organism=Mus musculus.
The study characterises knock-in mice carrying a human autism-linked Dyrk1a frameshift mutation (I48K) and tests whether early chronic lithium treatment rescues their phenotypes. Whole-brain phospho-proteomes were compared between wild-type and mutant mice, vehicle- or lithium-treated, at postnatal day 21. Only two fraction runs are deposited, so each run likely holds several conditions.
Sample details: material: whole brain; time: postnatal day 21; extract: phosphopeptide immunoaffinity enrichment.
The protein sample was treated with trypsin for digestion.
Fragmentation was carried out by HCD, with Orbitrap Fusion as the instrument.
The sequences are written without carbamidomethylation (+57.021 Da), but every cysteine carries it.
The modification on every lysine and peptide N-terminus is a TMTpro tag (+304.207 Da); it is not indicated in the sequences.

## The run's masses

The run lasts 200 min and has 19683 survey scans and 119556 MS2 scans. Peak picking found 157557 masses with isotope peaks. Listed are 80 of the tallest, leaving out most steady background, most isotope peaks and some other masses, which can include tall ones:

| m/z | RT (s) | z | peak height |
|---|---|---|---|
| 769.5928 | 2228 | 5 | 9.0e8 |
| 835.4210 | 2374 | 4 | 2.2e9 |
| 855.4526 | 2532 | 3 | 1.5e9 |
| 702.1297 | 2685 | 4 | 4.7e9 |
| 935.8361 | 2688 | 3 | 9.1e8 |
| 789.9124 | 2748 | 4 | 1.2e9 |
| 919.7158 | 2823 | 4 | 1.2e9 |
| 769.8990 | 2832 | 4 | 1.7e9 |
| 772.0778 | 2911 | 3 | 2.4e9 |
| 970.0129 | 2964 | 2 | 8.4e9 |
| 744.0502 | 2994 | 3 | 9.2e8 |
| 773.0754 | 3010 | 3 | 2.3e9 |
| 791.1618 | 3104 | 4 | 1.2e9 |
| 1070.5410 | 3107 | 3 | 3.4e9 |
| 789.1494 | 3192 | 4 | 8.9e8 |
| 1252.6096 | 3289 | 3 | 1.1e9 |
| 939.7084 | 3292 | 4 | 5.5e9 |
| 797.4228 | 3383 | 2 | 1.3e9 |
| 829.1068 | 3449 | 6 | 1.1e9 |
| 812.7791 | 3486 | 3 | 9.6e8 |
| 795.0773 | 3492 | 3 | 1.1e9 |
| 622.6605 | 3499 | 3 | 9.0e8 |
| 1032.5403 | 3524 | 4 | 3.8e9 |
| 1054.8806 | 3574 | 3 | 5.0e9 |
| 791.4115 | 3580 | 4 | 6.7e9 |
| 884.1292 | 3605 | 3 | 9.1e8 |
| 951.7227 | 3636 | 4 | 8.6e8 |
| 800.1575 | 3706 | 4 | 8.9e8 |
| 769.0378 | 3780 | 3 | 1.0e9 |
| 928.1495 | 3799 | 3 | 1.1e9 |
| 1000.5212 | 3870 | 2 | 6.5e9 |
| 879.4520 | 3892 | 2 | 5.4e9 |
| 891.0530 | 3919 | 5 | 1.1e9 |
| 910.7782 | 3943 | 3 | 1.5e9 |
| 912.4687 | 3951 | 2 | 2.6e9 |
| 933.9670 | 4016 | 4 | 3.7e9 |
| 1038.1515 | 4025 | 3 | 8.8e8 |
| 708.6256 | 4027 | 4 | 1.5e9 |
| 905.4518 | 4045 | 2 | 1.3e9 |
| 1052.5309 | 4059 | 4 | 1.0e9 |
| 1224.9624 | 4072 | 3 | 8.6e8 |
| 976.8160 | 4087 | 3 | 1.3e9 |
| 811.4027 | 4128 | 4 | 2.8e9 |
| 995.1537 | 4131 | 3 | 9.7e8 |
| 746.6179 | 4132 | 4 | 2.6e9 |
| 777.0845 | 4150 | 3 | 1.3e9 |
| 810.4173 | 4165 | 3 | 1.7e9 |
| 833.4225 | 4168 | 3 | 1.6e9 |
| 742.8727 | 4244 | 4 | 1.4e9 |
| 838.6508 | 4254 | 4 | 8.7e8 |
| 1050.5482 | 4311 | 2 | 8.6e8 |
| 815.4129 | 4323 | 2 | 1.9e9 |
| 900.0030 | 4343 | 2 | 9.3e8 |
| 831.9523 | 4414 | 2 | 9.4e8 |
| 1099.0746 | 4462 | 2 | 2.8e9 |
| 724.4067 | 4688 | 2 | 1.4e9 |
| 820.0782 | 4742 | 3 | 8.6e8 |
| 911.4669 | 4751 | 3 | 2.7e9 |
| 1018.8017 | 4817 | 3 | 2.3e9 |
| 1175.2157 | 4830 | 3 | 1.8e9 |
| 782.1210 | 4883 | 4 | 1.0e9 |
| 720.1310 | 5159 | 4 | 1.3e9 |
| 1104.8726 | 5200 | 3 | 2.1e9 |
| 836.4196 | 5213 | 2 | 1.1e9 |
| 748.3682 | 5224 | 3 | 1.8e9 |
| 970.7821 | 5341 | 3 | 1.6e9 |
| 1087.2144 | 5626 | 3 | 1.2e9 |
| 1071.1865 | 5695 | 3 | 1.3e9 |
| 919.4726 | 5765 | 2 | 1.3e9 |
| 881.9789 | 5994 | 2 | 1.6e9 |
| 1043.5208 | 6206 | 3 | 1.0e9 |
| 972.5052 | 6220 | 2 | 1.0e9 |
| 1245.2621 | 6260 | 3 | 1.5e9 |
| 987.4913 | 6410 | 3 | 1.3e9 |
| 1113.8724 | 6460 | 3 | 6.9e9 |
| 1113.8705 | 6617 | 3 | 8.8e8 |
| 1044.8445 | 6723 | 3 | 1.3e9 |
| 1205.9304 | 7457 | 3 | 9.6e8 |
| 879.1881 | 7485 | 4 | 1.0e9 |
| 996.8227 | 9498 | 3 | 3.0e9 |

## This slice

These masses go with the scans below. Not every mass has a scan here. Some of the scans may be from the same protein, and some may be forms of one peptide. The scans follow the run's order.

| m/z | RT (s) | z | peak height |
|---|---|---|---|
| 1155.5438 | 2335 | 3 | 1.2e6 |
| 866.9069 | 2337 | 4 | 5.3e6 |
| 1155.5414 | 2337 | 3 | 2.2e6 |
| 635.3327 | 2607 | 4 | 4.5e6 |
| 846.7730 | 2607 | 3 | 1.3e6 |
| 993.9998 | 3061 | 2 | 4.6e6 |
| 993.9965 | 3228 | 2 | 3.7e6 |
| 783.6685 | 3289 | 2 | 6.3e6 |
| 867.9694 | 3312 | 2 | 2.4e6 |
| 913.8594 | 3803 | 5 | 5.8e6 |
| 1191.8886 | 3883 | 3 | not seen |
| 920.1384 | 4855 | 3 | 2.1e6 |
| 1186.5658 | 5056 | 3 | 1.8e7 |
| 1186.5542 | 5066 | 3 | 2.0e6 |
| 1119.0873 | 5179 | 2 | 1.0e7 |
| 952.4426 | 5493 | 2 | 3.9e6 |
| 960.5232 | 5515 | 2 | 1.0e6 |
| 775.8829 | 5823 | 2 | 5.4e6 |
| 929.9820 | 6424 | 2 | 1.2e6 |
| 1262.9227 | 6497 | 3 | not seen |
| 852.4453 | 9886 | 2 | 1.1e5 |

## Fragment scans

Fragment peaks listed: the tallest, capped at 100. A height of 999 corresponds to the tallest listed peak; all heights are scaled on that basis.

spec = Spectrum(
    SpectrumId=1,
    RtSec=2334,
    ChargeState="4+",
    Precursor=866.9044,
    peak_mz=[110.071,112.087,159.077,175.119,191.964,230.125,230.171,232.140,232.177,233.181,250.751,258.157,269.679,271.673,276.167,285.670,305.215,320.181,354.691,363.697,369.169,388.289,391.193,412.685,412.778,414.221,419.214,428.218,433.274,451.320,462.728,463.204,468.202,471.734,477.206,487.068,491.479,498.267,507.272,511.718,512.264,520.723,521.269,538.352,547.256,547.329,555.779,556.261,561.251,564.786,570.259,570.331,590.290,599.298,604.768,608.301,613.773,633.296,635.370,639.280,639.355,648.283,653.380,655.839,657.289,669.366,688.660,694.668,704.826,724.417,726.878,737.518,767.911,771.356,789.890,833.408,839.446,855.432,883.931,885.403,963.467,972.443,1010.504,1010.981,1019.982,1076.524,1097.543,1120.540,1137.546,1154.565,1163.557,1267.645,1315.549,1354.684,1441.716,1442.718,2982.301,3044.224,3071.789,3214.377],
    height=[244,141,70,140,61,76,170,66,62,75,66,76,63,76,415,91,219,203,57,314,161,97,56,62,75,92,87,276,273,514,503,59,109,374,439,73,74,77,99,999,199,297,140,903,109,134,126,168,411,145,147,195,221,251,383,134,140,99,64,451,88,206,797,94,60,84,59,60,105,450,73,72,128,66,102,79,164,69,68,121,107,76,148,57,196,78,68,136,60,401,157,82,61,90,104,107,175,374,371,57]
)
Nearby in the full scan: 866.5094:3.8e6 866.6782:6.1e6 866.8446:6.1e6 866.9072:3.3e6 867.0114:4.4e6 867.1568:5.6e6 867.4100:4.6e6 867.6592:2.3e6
Ion assignments:
imm(H): 110.071
int SA: 159.077
y2^2: 269.679
b2^2: 285.670
whole tag: 305.215
b3-H3PO4^2: 320.181
b4-H3PO4^2: 363.697
b3^2: 369.169
b4^2: 412.685
b5-H3PO4^2: 428.218
b1: 433.274
y1: 451.320
b5-H2O^2: 468.202
b6-H3PO4^2: 471.734
b5^2: 477.206
b6-H2O^2: 511.718
b6^2: 520.723
b7-H3PO4^2: 521.269
y2: 538.352
b7-H2O^2: 561.251
b8-H3PO4^2: 564.786
b7^2: 570.259
b2: 570.331
b8-H2O^2: 604.768
b9-H3PO4^2: 608.301
b8^2: 613.773
y3-H2O: 635.370
b3-H3PO4: 639.355
b9-H2O^2: 648.283
y3: 653.380
b9^2: 657.289
b10-H2O^2: 704.826
y4: 724.417
y13^2: 789.890
y14^2: 833.408
y5: 839.446
b5-H3PO4: 855.432
y15^2: 883.931
b16-H3PO4^2: 963.467
y7: 1010.504
y18-H2O^2: 1010.981
y18^2: 1019.982
y19^2: 1076.524
y8: 1097.543
y9-NH3: 1137.546
y9: 1154.565
y21^2: 1163.557
y10: 1267.645
y11: 1354.684
y12: 1441.716
b11-H3PO4: 1442.718
Best hit: QHS[+79.9663]SESVSSINSATSHSSIGSGNDADSK
Confidence in the match: high, 98%

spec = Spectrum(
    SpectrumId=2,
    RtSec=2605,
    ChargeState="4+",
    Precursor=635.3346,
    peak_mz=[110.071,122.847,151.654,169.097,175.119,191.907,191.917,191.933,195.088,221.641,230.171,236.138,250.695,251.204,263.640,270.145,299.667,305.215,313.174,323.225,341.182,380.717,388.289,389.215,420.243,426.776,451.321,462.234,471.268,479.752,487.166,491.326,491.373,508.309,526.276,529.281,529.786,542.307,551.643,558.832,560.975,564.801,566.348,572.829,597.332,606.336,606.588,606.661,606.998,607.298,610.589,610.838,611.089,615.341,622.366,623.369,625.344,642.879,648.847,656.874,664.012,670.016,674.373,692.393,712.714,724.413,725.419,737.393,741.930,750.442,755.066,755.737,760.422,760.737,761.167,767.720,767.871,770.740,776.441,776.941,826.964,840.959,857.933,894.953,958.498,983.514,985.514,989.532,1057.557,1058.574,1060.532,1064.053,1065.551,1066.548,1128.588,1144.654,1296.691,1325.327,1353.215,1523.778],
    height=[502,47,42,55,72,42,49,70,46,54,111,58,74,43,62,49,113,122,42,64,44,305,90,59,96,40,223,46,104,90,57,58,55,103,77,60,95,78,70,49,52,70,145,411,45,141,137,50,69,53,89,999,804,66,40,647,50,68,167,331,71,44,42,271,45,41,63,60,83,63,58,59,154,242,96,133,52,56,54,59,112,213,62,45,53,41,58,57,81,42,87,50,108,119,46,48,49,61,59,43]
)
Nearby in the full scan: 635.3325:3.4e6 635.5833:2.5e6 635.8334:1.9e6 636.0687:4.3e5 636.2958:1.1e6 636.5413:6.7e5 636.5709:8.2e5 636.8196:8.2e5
Ion assignments:
imm(H): 110.071
int PA: 169.097
int HG: 195.088
whole tag: 305.215
y4^2: 380.717
b1: 420.243
b2^2: 426.776
y1: 451.321
y6-H3PO4^2: 479.752
b3^2: 508.309
y7-H3PO4^2: 529.281
y8-H3PO4^2: 564.801
y2: 566.348
b4^2: 572.829
y3-NH3: 606.336
precursor-H3PO4^4: 610.838
precursor-H3PO4^4 M+1: 611.089
y3: 623.369
y10-H3PO4^2: 648.847
b6^2: 656.874
b7^2: 692.393
int KYE: 725.419
b8^2: 741.930
y4: 760.422
b9-H3PO4^2: 776.441
b9-H3PO4^2 M+1: 776.941
b10-H3PO4^2: 840.959
y6-H3PO4: 958.498
y7-H3PO4: 1057.557
y8-H3PO4: 1128.588
b4: 1144.654
y10-H3PO4: 1296.691
Best hit: DKYEPAAVS[+79.9663]EHGDK
Confidence in the match: high, 99%

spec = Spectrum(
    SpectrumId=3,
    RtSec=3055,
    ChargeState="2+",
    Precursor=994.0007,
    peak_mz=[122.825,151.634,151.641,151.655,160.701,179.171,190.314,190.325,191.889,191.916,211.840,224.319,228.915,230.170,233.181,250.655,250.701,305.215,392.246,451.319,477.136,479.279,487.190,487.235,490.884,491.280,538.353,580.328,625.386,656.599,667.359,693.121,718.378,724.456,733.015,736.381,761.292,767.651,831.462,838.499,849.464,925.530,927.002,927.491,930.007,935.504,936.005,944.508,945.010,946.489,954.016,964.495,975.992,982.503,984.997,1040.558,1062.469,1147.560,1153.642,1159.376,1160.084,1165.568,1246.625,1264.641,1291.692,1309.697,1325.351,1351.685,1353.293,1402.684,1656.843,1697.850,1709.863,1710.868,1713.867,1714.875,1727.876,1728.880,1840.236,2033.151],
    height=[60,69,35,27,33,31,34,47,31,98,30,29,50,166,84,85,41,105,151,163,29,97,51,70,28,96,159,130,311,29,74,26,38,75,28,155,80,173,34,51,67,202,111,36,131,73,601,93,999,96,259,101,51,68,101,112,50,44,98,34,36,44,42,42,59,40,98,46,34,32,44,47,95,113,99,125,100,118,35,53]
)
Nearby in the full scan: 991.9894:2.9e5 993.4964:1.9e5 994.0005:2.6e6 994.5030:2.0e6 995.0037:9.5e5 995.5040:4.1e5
Ion assignments:
whole tag: 305.215
b1: 392.246
y1: 451.319
b2: 479.279
y2: 538.353
b3: 580.328
y3: 625.386
b4: 667.359
y4: 724.456
b5-H3PO4: 736.381
y5: 838.499
b6-H3PO4: 849.464
y6: 925.530
precursor-H3PO4^2: 945.010
b7-H3PO4: 964.495
precursor-H2O^2: 984.997
y7: 1040.558
b7: 1062.469
y8: 1153.642
b9-H3PO4: 1165.568
b10-H3PO4: 1264.641
y10-H3PO4: 1309.697
Best hit: SSTSS[+79.9663]IDSNVSSK
Confidence in the match: fairly high, 95%

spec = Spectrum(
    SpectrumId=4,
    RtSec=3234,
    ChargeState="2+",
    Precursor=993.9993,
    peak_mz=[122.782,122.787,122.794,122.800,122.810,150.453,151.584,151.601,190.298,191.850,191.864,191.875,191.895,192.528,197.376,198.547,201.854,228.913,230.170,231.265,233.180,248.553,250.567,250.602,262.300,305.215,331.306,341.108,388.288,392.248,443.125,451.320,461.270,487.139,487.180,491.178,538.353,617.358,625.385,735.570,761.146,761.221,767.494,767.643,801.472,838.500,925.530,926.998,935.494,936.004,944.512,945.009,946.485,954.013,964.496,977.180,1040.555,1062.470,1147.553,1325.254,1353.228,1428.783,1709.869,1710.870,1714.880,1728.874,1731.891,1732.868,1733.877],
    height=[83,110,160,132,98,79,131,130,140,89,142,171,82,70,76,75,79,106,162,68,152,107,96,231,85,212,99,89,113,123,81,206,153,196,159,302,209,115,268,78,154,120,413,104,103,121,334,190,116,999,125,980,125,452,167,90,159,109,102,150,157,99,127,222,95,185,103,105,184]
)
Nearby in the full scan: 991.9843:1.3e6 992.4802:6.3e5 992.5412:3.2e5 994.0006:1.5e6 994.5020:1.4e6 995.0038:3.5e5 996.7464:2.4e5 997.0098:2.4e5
The same precursor as scan 3, but 3 min later. A modification may sit on another residue here, which would move the fragments between the two sites. Shared peaks include that scan's b1, b7, y1, y2, y3, y5, y6 and y7.
Ion assignments:
whole tag: 305.215
b1: 392.248
y1: 451.320
b2-H3PO4: 461.270
y2: 538.353
y3: 625.385
y5: 838.500
y6: 925.530
precursor-H3PO4^2: 945.009
b7-H3PO4: 964.496
y7: 1040.555
b7: 1062.470
Best hit: SS[+79.9663]TSSIDSNVSSK
Confidence in the match: low, 55%
Next best: SSTS[+79.9663]SIDSNVSSK, very low, 25%; SST[+79.9663]SSIDSNVSSK, very low, 10%; SSTSS[+79.9663]IDSNVSSK, very low, 10%
The peaks do not settle the modification site.

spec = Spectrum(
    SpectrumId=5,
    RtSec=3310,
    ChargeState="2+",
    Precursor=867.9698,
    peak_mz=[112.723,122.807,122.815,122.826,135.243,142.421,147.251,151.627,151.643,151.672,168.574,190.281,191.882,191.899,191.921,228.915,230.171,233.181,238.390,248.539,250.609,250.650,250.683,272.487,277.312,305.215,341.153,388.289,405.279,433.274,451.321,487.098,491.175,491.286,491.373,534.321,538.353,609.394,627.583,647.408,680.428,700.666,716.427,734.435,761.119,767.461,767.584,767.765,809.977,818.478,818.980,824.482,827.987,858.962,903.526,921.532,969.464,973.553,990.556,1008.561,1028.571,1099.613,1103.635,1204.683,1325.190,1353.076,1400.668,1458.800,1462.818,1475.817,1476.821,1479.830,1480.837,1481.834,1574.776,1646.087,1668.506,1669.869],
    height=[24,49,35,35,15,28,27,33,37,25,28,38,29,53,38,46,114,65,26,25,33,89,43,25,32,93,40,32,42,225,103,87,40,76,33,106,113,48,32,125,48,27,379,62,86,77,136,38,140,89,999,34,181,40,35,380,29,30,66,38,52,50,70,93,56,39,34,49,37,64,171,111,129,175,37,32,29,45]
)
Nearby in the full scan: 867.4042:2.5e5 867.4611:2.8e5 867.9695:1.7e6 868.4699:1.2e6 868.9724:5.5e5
Ion assignments:
whole tag: 305.215
a1: 405.279
b1: 433.274
y1: 451.321
b2: 534.321
y2: 538.353
y3: 609.394
b3: 647.408
y4: 680.428
b4-H3PO4: 716.427
y5: 767.461
precursor-H3PO4^2: 818.980
y6: 824.482
precursor-H2O^2: 858.962
y7-H2O: 903.526
y7: 921.532
y8-H3PO4: 990.556
b8-H3PO4: 1028.571
b9-H3PO4: 1099.613
y9-H3PO4: 1103.635
y10-H3PO4: 1204.683
Best hit: QTIS[+79.9663]PGSAASK
Confidence in the match: high, 99%

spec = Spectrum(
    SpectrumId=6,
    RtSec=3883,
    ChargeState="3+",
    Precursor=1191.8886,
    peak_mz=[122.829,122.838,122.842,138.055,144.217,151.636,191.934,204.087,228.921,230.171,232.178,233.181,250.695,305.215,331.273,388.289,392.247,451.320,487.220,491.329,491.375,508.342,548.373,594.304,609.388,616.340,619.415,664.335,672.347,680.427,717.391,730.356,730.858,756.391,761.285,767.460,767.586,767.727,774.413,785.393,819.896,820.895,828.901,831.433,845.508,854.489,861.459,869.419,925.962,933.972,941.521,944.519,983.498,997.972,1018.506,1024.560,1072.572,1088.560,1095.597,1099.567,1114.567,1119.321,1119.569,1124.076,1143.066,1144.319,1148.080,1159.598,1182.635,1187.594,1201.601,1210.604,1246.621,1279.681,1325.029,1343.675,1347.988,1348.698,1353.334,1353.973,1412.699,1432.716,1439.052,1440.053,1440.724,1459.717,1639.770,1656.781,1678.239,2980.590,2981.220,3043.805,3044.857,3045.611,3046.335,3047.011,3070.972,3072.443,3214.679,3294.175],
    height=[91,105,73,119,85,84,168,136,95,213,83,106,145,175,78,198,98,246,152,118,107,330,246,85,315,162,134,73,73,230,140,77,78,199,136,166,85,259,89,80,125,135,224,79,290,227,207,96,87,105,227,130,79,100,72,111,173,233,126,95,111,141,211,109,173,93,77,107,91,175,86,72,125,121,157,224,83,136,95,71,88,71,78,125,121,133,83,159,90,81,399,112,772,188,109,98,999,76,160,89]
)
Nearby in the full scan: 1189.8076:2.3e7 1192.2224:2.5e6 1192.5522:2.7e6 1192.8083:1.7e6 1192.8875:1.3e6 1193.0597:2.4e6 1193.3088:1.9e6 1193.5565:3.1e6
Ion assignments:
whole tag: 305.215
b1: 392.247
y1: 451.320
y2: 508.342
b9^2: 594.304
y3: 609.388
b3: 616.340
b11-H2O^2: 664.335
y11^2: 672.347
y4: 680.427
b4: 717.391
b12^2: 730.356
b12^2 M+1: 730.858
b5-H2O: 756.391
y5: 767.460
b5: 774.413
b13-H2O^2: 785.393
b14-H3PO4^2: 828.901
b6: 831.433
y6: 854.489
y15-H3PO4^2: 861.459
b16-H3PO4^2: 933.972
y7: 941.521
b7: 944.519
b17-H3PO4^2: 983.498
y8-CH4SO: 1024.560
b8: 1072.572
y8: 1088.560
y9-CH4SO: 1095.597
y9: 1159.598
y10-CH4SO: 1182.635
b9: 1187.594
y10: 1246.621
y11-CH4SO: 1279.681
y11: 1343.675
y12-H3PO4: 1412.699
b12: 1459.717
b14-H3PO4: 1656.781
Best hit: SHSTGGLQDTGNQS[+79.9663]PLVS[+79.9663]PSAM[+15.9949]SSSATGK
Confidence in the match: fairly high, 95%

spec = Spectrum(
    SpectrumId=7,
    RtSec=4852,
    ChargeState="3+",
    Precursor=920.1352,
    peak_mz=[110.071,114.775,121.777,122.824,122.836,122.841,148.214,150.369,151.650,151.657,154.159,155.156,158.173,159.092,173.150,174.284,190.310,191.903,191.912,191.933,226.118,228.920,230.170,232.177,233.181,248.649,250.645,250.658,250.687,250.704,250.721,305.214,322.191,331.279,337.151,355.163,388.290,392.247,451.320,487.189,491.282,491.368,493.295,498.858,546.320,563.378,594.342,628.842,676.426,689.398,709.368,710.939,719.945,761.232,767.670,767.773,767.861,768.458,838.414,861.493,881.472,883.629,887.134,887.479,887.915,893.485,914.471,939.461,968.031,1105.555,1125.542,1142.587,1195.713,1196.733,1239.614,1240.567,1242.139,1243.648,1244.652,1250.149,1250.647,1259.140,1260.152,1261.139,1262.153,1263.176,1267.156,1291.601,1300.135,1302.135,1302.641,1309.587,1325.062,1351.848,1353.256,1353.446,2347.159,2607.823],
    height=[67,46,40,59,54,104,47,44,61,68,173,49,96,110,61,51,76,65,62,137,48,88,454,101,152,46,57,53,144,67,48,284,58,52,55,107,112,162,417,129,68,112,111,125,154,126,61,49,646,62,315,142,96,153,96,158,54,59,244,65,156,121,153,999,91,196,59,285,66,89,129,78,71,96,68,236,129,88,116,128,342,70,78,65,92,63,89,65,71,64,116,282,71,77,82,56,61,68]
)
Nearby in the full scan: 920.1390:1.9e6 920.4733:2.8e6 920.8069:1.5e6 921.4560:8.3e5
Ion assignments:
imm(W): 159.092
whole tag: 305.214
b1: 392.247
y1: 451.320
b2: 493.295
y3^2: 498.858
y4^2: 563.378
b3: 594.342
y6^2: 676.426
b4: 709.368
y7-H3PO4^2: 710.939
y8-H3PO4^2: 768.458
b5: 838.414
y9-H3PO4^2: 861.493
y2: 883.629
precursor-H3PO4^3: 887.479
precursor-NH3^3: 914.471
b6: 939.461
b14-H3PO4^2: 1105.555
b7: 1125.542
b8: 1240.567
b9-H3PO4: 1309.587
y6: 1351.848
Best hit: STTDETWDS[+79.9663]PEELKK
Confidence in the match: high, 99%

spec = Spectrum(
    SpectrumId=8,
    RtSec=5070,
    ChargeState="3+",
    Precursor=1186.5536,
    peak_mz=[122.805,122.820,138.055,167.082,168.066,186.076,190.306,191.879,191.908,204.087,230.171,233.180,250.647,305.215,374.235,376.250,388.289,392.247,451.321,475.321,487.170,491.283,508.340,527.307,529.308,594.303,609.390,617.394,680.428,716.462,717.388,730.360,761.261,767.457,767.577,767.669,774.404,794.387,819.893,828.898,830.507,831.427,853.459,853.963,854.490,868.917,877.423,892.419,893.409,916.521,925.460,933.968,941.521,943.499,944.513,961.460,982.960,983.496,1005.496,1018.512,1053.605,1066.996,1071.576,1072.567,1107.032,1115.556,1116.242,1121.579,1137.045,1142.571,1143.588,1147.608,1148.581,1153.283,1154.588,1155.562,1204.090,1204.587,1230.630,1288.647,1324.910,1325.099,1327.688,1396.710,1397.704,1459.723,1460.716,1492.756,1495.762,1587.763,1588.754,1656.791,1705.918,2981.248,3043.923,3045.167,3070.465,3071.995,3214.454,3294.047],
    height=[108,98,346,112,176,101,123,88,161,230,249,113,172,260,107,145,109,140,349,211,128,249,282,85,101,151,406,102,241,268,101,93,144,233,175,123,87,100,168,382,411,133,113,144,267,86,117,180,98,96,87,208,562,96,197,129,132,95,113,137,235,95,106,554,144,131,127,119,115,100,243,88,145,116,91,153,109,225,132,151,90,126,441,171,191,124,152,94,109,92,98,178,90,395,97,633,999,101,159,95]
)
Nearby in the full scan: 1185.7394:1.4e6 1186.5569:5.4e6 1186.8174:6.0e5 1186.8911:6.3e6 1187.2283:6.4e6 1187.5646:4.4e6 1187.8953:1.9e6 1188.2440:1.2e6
Against scan 6, the neutral mass is about 16.01 Da lighter. Recurring here: that scan's b12^2, y1, y2, y3, y4, y5, y6 and y7. Moved by the same mass: that scan's y9 to 1143.588, y10 to 1230.630, y11 to 1327.688.
Ion assignments:
whole tag: 305.215
b1: 392.247
y1: 451.321
y2: 508.340
b2: 529.308
b9^2: 594.303
y3: 609.390
y4: 680.428
b4: 717.388
b12^2: 730.360
y5: 767.457
b5: 774.404
b13^2: 794.387
b14-H3PO4^2: 828.898
b6: 831.427
y15-H3PO4^2: 853.459
y15-H3PO4^2 M+1: 853.963
y6: 854.490
b15-H3PO4^2: 877.423
a7: 916.521
b16-H3PO4^2: 933.968
y7: 941.521
b7: 944.513
b16^2: 982.960
b17-H3PO4^2: 983.496
b18-H3PO4^2: 1066.996
b8: 1072.567
y20-H3PO4^2: 1137.045
y9: 1143.588
y10: 1230.630
b10: 1288.647
y11: 1327.688
y12-H3PO4: 1396.710
y12-H3PO4 M+1: 1397.704
b12: 1459.723
b12 M+1: 1460.716
y13-H3PO4: 1495.762
b13: 1587.763
b13 M+1: 1588.754
b14-H3PO4: 1656.791
y15-H3PO4: 1705.918
Best hit: SHSTGGLQDTGNQS[+79.9663]PLVS[+79.9663]PSAMSSSATGK
Confidence in the match: high, 99%

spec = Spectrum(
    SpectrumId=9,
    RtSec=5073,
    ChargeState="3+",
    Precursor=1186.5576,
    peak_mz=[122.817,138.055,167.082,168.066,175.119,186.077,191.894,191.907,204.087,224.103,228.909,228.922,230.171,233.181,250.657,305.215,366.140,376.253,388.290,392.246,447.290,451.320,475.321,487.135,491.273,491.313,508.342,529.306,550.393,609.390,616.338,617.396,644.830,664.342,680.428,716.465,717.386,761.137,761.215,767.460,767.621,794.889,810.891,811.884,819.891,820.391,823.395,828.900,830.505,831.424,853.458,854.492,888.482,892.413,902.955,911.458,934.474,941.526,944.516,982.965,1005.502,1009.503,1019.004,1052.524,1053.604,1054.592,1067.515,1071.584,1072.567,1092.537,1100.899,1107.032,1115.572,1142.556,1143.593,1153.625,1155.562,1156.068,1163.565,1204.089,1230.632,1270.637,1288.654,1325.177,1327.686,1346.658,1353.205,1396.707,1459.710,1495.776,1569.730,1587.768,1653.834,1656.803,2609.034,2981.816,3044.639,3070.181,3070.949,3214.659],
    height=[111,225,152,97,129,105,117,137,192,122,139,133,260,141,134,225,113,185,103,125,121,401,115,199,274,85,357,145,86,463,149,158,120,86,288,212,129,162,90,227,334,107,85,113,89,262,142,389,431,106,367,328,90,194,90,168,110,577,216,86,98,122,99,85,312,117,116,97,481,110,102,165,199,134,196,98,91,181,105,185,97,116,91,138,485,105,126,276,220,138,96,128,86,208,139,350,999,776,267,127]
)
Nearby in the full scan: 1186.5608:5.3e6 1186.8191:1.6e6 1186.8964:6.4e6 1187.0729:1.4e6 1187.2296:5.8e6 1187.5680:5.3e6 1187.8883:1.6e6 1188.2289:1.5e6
The same precursor as scan 8 and at about the same time. The peaks in common include that scan's y3, y4, y5, y6, y7, y9, y10 and y11.
Ion assignments:
whole tag: 305.215
b1: 392.246
y1: 451.320
y2-NH3: 491.313
y2: 508.342
b2: 529.306
y3: 609.390
b3: 616.338
b10^2: 644.830
y11^2: 664.342
y4: 680.428
b4: 717.386
y5: 767.460
b14-H3PO4^2: 828.900
b6: 831.424
y15-H3PO4^2: 853.458
y6: 854.492
y7: 941.526
b7: 944.516
b16^2: 982.965
b8: 1072.567
y9: 1143.593
y10: 1230.632
b10-H2O: 1270.637
b10: 1288.654
y11: 1327.686
y12-H3PO4: 1396.707
b12: 1459.710
y13-H3PO4: 1495.776
b13: 1587.768
b14-H3PO4: 1656.803
Best hit: SHSTGGLQDTGNQS[+79.9663]PLVS[+79.9663]PSAMSSSATGK
Confidence in the match: high, 99%

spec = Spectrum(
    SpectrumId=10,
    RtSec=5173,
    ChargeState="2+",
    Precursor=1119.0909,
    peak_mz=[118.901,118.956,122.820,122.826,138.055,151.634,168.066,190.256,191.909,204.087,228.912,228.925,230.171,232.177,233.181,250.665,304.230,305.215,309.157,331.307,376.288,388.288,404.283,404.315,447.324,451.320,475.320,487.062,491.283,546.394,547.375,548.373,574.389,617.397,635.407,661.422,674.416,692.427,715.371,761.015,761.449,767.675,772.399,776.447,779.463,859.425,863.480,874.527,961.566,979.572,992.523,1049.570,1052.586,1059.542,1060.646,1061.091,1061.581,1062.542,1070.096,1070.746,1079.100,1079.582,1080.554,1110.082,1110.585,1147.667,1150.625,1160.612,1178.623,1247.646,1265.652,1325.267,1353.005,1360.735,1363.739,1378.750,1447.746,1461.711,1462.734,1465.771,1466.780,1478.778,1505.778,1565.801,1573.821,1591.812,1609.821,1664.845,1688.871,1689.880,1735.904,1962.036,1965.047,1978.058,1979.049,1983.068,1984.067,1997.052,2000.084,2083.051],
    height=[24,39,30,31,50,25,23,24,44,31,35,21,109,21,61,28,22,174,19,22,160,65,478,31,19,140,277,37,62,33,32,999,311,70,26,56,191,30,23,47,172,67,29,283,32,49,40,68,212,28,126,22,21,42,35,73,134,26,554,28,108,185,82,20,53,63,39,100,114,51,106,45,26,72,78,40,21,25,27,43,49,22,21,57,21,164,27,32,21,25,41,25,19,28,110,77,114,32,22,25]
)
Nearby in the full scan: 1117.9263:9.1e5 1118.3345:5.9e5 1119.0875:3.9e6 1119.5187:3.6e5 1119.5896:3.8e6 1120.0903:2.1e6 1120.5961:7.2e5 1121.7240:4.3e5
Ion assignments:
whole tag: 305.215
a1: 376.288
b1: 404.283
a2: 447.324
y1: 451.320
b2: 475.320
a3: 546.394
y2: 548.373
b3: 574.389
y3-H3PO4: 617.397
b4: 661.422
y4-H3PO4: 674.416
y3: 715.371
y5-H3PO4: 761.449
y4: 772.399
b5: 776.447
y5: 859.425
b6: 863.480
y6-H3PO4: 874.527
y7-H3PO4: 961.566
b7: 992.523
y7: 1059.542
precursor-H3PO4^2: 1070.096
precursor-H2O^2: 1110.082
y9-H3PO4: 1147.667
a9: 1150.625
b9-H2O: 1160.612
b9: 1178.623
b10-H2O: 1247.646
b10: 1265.652
b11-H2O: 1360.735
y11-H3PO4: 1363.739
b11: 1378.750
y11: 1461.711
b12: 1465.771
b12 M+1: 1466.780
y12-H3PO4: 1478.778
y13-H3PO4: 1565.801
b14-H3PO4: 1591.812
b15-H3PO4: 1688.871
b15-H3PO4 M+1: 1689.880
y15-H3PO4: 1735.904
Best hit: VAVSDSESVSLSGS[+79.9663]PK
Confidence in the match: high, 99%

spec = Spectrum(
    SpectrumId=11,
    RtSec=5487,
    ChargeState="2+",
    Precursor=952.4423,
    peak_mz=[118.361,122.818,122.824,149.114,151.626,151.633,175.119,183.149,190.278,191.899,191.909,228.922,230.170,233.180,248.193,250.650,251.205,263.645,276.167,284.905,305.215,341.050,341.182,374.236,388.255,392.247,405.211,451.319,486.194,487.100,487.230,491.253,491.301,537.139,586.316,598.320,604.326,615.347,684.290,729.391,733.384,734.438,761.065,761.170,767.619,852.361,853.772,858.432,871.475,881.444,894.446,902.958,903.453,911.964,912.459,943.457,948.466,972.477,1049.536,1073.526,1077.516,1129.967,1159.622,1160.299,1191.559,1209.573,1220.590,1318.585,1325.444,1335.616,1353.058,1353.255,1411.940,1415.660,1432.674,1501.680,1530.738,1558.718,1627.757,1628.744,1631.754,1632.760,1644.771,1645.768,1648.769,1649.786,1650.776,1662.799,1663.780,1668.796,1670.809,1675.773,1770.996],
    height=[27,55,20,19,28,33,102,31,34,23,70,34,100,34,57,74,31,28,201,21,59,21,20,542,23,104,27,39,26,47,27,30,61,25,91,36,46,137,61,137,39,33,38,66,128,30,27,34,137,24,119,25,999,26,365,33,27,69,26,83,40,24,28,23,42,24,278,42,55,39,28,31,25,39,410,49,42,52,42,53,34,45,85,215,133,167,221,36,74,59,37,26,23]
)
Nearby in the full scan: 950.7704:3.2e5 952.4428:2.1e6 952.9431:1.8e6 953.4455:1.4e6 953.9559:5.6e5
Ion assignments:
y1: 175.119
y2: 276.167
whole tag: 305.215
y3: 405.211
b3-H3PO4: 586.316
y5-NH3: 598.320
y5: 615.347
b3: 684.290
y6: 729.391
b4-H3PO4: 733.384
y7: 858.432
precursor-H3PO4^2: 903.453
b6-H3PO4: 948.466
y8: 972.477
y9: 1073.526
b7-H3PO4: 1077.516
b8-H3PO4: 1191.559
y10: 1220.590
y11-NH3: 1318.585
y11: 1335.616
y12-NH3: 1415.660
y12: 1432.674
b11-H3PO4: 1530.738
Best hit: S[+79.9663]PDFTNENPLETR
Confidence in the match: high, 99%

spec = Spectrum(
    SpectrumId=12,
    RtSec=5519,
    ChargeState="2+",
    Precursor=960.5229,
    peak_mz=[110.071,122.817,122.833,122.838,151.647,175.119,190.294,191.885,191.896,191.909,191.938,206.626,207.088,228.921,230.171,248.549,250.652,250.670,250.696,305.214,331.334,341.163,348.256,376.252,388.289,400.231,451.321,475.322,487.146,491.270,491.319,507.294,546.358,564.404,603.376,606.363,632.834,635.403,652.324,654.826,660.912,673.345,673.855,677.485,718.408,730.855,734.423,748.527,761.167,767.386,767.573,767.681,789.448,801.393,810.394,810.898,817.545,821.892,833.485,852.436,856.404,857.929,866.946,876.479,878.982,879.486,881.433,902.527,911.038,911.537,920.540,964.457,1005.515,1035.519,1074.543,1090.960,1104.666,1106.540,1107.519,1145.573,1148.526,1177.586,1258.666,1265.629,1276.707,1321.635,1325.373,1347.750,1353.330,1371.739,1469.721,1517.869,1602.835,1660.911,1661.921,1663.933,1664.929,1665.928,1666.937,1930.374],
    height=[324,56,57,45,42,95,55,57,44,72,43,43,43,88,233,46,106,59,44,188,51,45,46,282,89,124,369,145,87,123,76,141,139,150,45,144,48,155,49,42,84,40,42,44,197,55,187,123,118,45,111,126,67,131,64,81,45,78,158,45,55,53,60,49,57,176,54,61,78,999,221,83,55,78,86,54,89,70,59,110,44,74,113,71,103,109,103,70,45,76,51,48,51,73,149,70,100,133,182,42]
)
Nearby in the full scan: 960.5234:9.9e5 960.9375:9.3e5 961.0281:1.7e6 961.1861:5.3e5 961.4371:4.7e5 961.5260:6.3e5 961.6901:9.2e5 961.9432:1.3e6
Ion assignments:
whole tag: 305.214
a1: 348.256
b1: 376.252
y1: 451.321
b2: 475.322
b3: 546.358
y2: 564.404
b4: 603.376
y3: 677.485
b5: 718.408
y4: 748.527
b6: 789.448
y5-H3PO4: 817.545
b7: 876.479
precursor-H3PO4^2: 911.537
b8: 1005.515
b9-H3PO4: 1074.543
y8-H3PO4: 1104.666
b10-H3PO4: 1145.573
b11-H3PO4: 1258.666
y10-H3PO4: 1276.707
y11-H3PO4: 1347.750
b12-H3PO4: 1371.739
b12: 1469.721
Best hit: AVAGDASES[+79.9663]ALLK
Confidence in the match: high, 99%

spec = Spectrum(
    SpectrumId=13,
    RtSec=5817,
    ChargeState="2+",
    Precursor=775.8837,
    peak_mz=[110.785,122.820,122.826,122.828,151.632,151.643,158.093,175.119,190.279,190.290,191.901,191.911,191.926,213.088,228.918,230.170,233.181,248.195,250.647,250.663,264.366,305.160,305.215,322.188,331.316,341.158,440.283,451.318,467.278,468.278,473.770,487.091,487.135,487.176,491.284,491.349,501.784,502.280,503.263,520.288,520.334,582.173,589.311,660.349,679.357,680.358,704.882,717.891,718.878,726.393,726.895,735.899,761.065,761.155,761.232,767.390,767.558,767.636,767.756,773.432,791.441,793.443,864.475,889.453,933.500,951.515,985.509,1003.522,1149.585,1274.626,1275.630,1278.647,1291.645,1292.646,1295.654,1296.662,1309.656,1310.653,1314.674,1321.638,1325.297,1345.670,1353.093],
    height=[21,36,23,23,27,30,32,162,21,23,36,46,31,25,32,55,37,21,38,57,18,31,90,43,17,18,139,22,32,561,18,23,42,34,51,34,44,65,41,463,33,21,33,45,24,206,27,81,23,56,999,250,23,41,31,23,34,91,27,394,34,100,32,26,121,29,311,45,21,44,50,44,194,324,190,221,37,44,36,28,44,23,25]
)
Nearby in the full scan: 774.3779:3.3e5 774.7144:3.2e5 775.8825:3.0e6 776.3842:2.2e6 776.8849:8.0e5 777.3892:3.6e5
Ion assignments:
y1-NH3: 158.093
y1: 175.119
int PD: 213.088
y2-NH3: 305.160
whole tag: 305.215
y2: 322.188
a1: 440.283
b1: 468.278
y4-H2O: 502.280
y4-NH3: 503.263
y4: 520.288
y5-H3PO4: 589.311
y6-H3PO4: 660.349
b3: 680.358
precursor-H3PO4^2: 726.895
y7-H3PO4: 773.432
b4: 793.443
b5: 864.475
b6-H3PO4: 933.500
y9-H3PO4: 985.509
Best hit: YPDIAS[+79.9663]PTFR
Confidence in the match: high, 99%

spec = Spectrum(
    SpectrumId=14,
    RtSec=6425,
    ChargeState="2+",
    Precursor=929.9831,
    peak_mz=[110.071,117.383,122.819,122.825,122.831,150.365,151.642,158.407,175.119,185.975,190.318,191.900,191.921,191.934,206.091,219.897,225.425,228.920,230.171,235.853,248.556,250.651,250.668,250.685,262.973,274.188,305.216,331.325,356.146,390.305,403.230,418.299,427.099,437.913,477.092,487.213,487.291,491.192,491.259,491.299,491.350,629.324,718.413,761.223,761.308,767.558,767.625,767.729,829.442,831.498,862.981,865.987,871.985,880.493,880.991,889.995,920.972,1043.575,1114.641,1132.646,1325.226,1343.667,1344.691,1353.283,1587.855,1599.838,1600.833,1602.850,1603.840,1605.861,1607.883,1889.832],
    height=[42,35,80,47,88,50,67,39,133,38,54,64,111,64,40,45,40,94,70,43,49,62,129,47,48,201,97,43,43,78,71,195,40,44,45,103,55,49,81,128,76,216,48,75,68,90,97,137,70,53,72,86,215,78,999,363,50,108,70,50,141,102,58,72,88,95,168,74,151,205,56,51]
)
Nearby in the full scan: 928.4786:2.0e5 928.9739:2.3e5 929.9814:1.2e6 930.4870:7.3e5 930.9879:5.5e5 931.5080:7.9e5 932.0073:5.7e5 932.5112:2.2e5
Ion assignments:
y1: 175.119
y2: 274.188
whole tag: 305.216
int PEE: 356.146
a1: 390.305
y3: 403.230
b1: 418.299
y5: 629.324
b5-H3PO4: 718.413
y7: 829.442
b6-H3PO4: 831.498
precursor-H3PO4^2: 880.991
precursor-H2O^2: 920.972
y9: 1043.575
b9-H3PO4: 1132.646
Best hit: LGSSS[+79.9663]LTSIPEEVR
Confidence in the match: low, 45%
Next best: LGSS[+79.9663]SLTSIPEEVR, very low, 35%; LGS[+79.9663]SSLTSIPEEVR, very low, 20%
The peaks do not settle the modification site.

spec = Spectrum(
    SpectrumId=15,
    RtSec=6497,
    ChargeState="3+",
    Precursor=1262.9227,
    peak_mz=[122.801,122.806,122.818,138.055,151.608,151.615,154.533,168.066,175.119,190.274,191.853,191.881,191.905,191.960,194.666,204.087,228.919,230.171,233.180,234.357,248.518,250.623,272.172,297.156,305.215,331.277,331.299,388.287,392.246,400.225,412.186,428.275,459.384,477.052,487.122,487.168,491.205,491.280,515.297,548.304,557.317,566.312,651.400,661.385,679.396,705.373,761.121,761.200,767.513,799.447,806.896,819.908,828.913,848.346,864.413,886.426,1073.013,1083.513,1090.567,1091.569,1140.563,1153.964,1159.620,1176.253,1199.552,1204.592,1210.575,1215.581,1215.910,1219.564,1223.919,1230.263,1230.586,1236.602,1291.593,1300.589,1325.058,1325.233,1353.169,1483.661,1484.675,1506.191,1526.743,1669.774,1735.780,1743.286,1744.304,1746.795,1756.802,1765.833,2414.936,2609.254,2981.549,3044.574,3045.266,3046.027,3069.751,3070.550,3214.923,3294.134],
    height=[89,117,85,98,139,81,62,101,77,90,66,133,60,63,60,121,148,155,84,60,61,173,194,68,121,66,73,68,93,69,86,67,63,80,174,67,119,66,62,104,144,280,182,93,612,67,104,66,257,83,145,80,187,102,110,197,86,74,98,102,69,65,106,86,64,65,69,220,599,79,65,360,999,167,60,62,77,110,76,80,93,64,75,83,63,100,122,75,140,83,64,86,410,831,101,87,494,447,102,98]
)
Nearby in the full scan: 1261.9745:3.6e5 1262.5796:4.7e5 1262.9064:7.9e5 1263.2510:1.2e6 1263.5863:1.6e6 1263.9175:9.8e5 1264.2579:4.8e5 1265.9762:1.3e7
Ion assignments:
y1: 175.119
y2: 272.172
whole tag: 305.215
b1: 392.246
y6^2: 400.225
y3: 428.275
b3-H2O: 548.304
y4: 557.317
b3: 566.312
a4: 651.400
b4-H2O: 661.385
b4: 679.396
y6: 799.447
y15-H3PO4^2: 828.913
y16-H3PO4^2: 886.426
b8: 1090.567
b8 M+1: 1091.569
precursor-H3PO4^3: 1230.263
b12: 1526.743
Best hit: SSSIPAQDSSFDLYDDAQLCGSATS[+79.9663]LEERPR
Confidence in the match: low, 50%
Next best: SSSIPAQDSSFDLYDDAQLCGS[+79.9663]ATSLEERPR, very low, 25%; SSSIPAQDSSFDLYDDAQLCGSAT[+79.9663]SLEERPR, very low, 10%
The peaks do not settle the modification site.

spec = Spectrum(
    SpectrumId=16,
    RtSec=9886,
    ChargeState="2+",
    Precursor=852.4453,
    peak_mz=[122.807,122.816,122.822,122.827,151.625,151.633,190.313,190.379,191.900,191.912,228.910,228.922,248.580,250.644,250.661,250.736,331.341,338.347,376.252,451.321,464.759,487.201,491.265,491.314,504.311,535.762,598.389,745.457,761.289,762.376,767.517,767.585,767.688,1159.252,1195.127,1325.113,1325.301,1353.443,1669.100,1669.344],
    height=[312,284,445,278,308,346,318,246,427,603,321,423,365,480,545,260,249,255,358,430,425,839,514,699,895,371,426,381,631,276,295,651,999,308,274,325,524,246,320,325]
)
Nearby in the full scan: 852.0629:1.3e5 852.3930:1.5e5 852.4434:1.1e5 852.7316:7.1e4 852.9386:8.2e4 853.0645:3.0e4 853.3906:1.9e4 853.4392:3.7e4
Ion assignments: no assignments
Best hit: no confident match

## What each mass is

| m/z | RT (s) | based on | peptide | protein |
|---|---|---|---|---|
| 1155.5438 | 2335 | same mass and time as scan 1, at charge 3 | QHS[+79.9663]SESVSSINSATSHSSIGSGNDADSK | Nav3 |
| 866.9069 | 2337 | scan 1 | QHS[+79.9663]SESVSSINSATSHSSIGSGNDADSK | Nav3 |
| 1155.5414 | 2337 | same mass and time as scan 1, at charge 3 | QHS[+79.9663]SESVSSINSATSHSSIGSGNDADSK | Nav3 |
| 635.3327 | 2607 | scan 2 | DKYEPAAVS[+79.9663]EHGDK | Atp1a1 |
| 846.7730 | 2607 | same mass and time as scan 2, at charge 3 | DKYEPAAVS[+79.9663]EHGDK | Atp1a1 |
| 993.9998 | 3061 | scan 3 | SSTSS[+79.9663]IDSNVSSK | Nav3 |
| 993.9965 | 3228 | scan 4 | SS[+79.9663]TSSIDSNVSSK (site uncertain) | Nav3 |
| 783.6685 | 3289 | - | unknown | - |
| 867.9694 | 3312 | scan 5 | QTIS[+79.9663]PGSAASK | Nav3 |
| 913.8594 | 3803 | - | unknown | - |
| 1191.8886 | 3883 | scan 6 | SHSTGGLQDTGNQS[+79.9663]PLVS[+79.9663]PSAM[+15.9949]SSSATGK | Nav3 |
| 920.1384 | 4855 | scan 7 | STTDETWDS[+79.9663]PEELKK | Nav3 |
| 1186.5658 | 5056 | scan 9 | SHSTGGLQDTGNQS[+79.9663]PLVS[+79.9663]PSAMSSSATGK | Nav3 |
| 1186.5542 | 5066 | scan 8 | SHSTGGLQDTGNQS[+79.9663]PLVS[+79.9663]PSAMSSSATGK | Nav3 |
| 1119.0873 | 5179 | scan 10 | VAVSDSESVSLSGS[+79.9663]PK | Nav3 |
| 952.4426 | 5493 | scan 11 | S[+79.9663]PDFTNENPLETR | Atp1a1 |
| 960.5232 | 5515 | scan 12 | AVAGDASES[+79.9663]ALLK | Atp1a1 |
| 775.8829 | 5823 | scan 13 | YPDIAS[+79.9663]PTFR | Nav3 |
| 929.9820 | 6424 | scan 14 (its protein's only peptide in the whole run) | LGSSS[+79.9663]LTSIPEEVR (site uncertain) | Scyl2 (rests on one peptide) |
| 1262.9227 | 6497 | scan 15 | SSSIPAQDSSFDLYDDAQLCGSATS[+79.9663]LEERPR (site uncertain) | Nav3 |
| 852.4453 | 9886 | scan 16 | unknown | - |

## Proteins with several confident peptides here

- Scans 1, 3, 4, 5, 6, 7, 8, 9, 10, 13 and 15: 8 peptides of Neuron navigator 3 (Nav3, Q80TN7). These scans cover residues 540-550, 933-947, 1160-1172, 1207-1222, 1243-1252, 1449-1477, 1502-1532 and 1670-1697 of its 2359 residues.
- Scans 2, 11 and 12: 3 peptides of Sodium/potassium-transporting ATPase subunit alpha-1 (Atp1a1, Q8VDN2). These scans cover residues 8-21, 228-240 and 446-458 of its 1023 residues.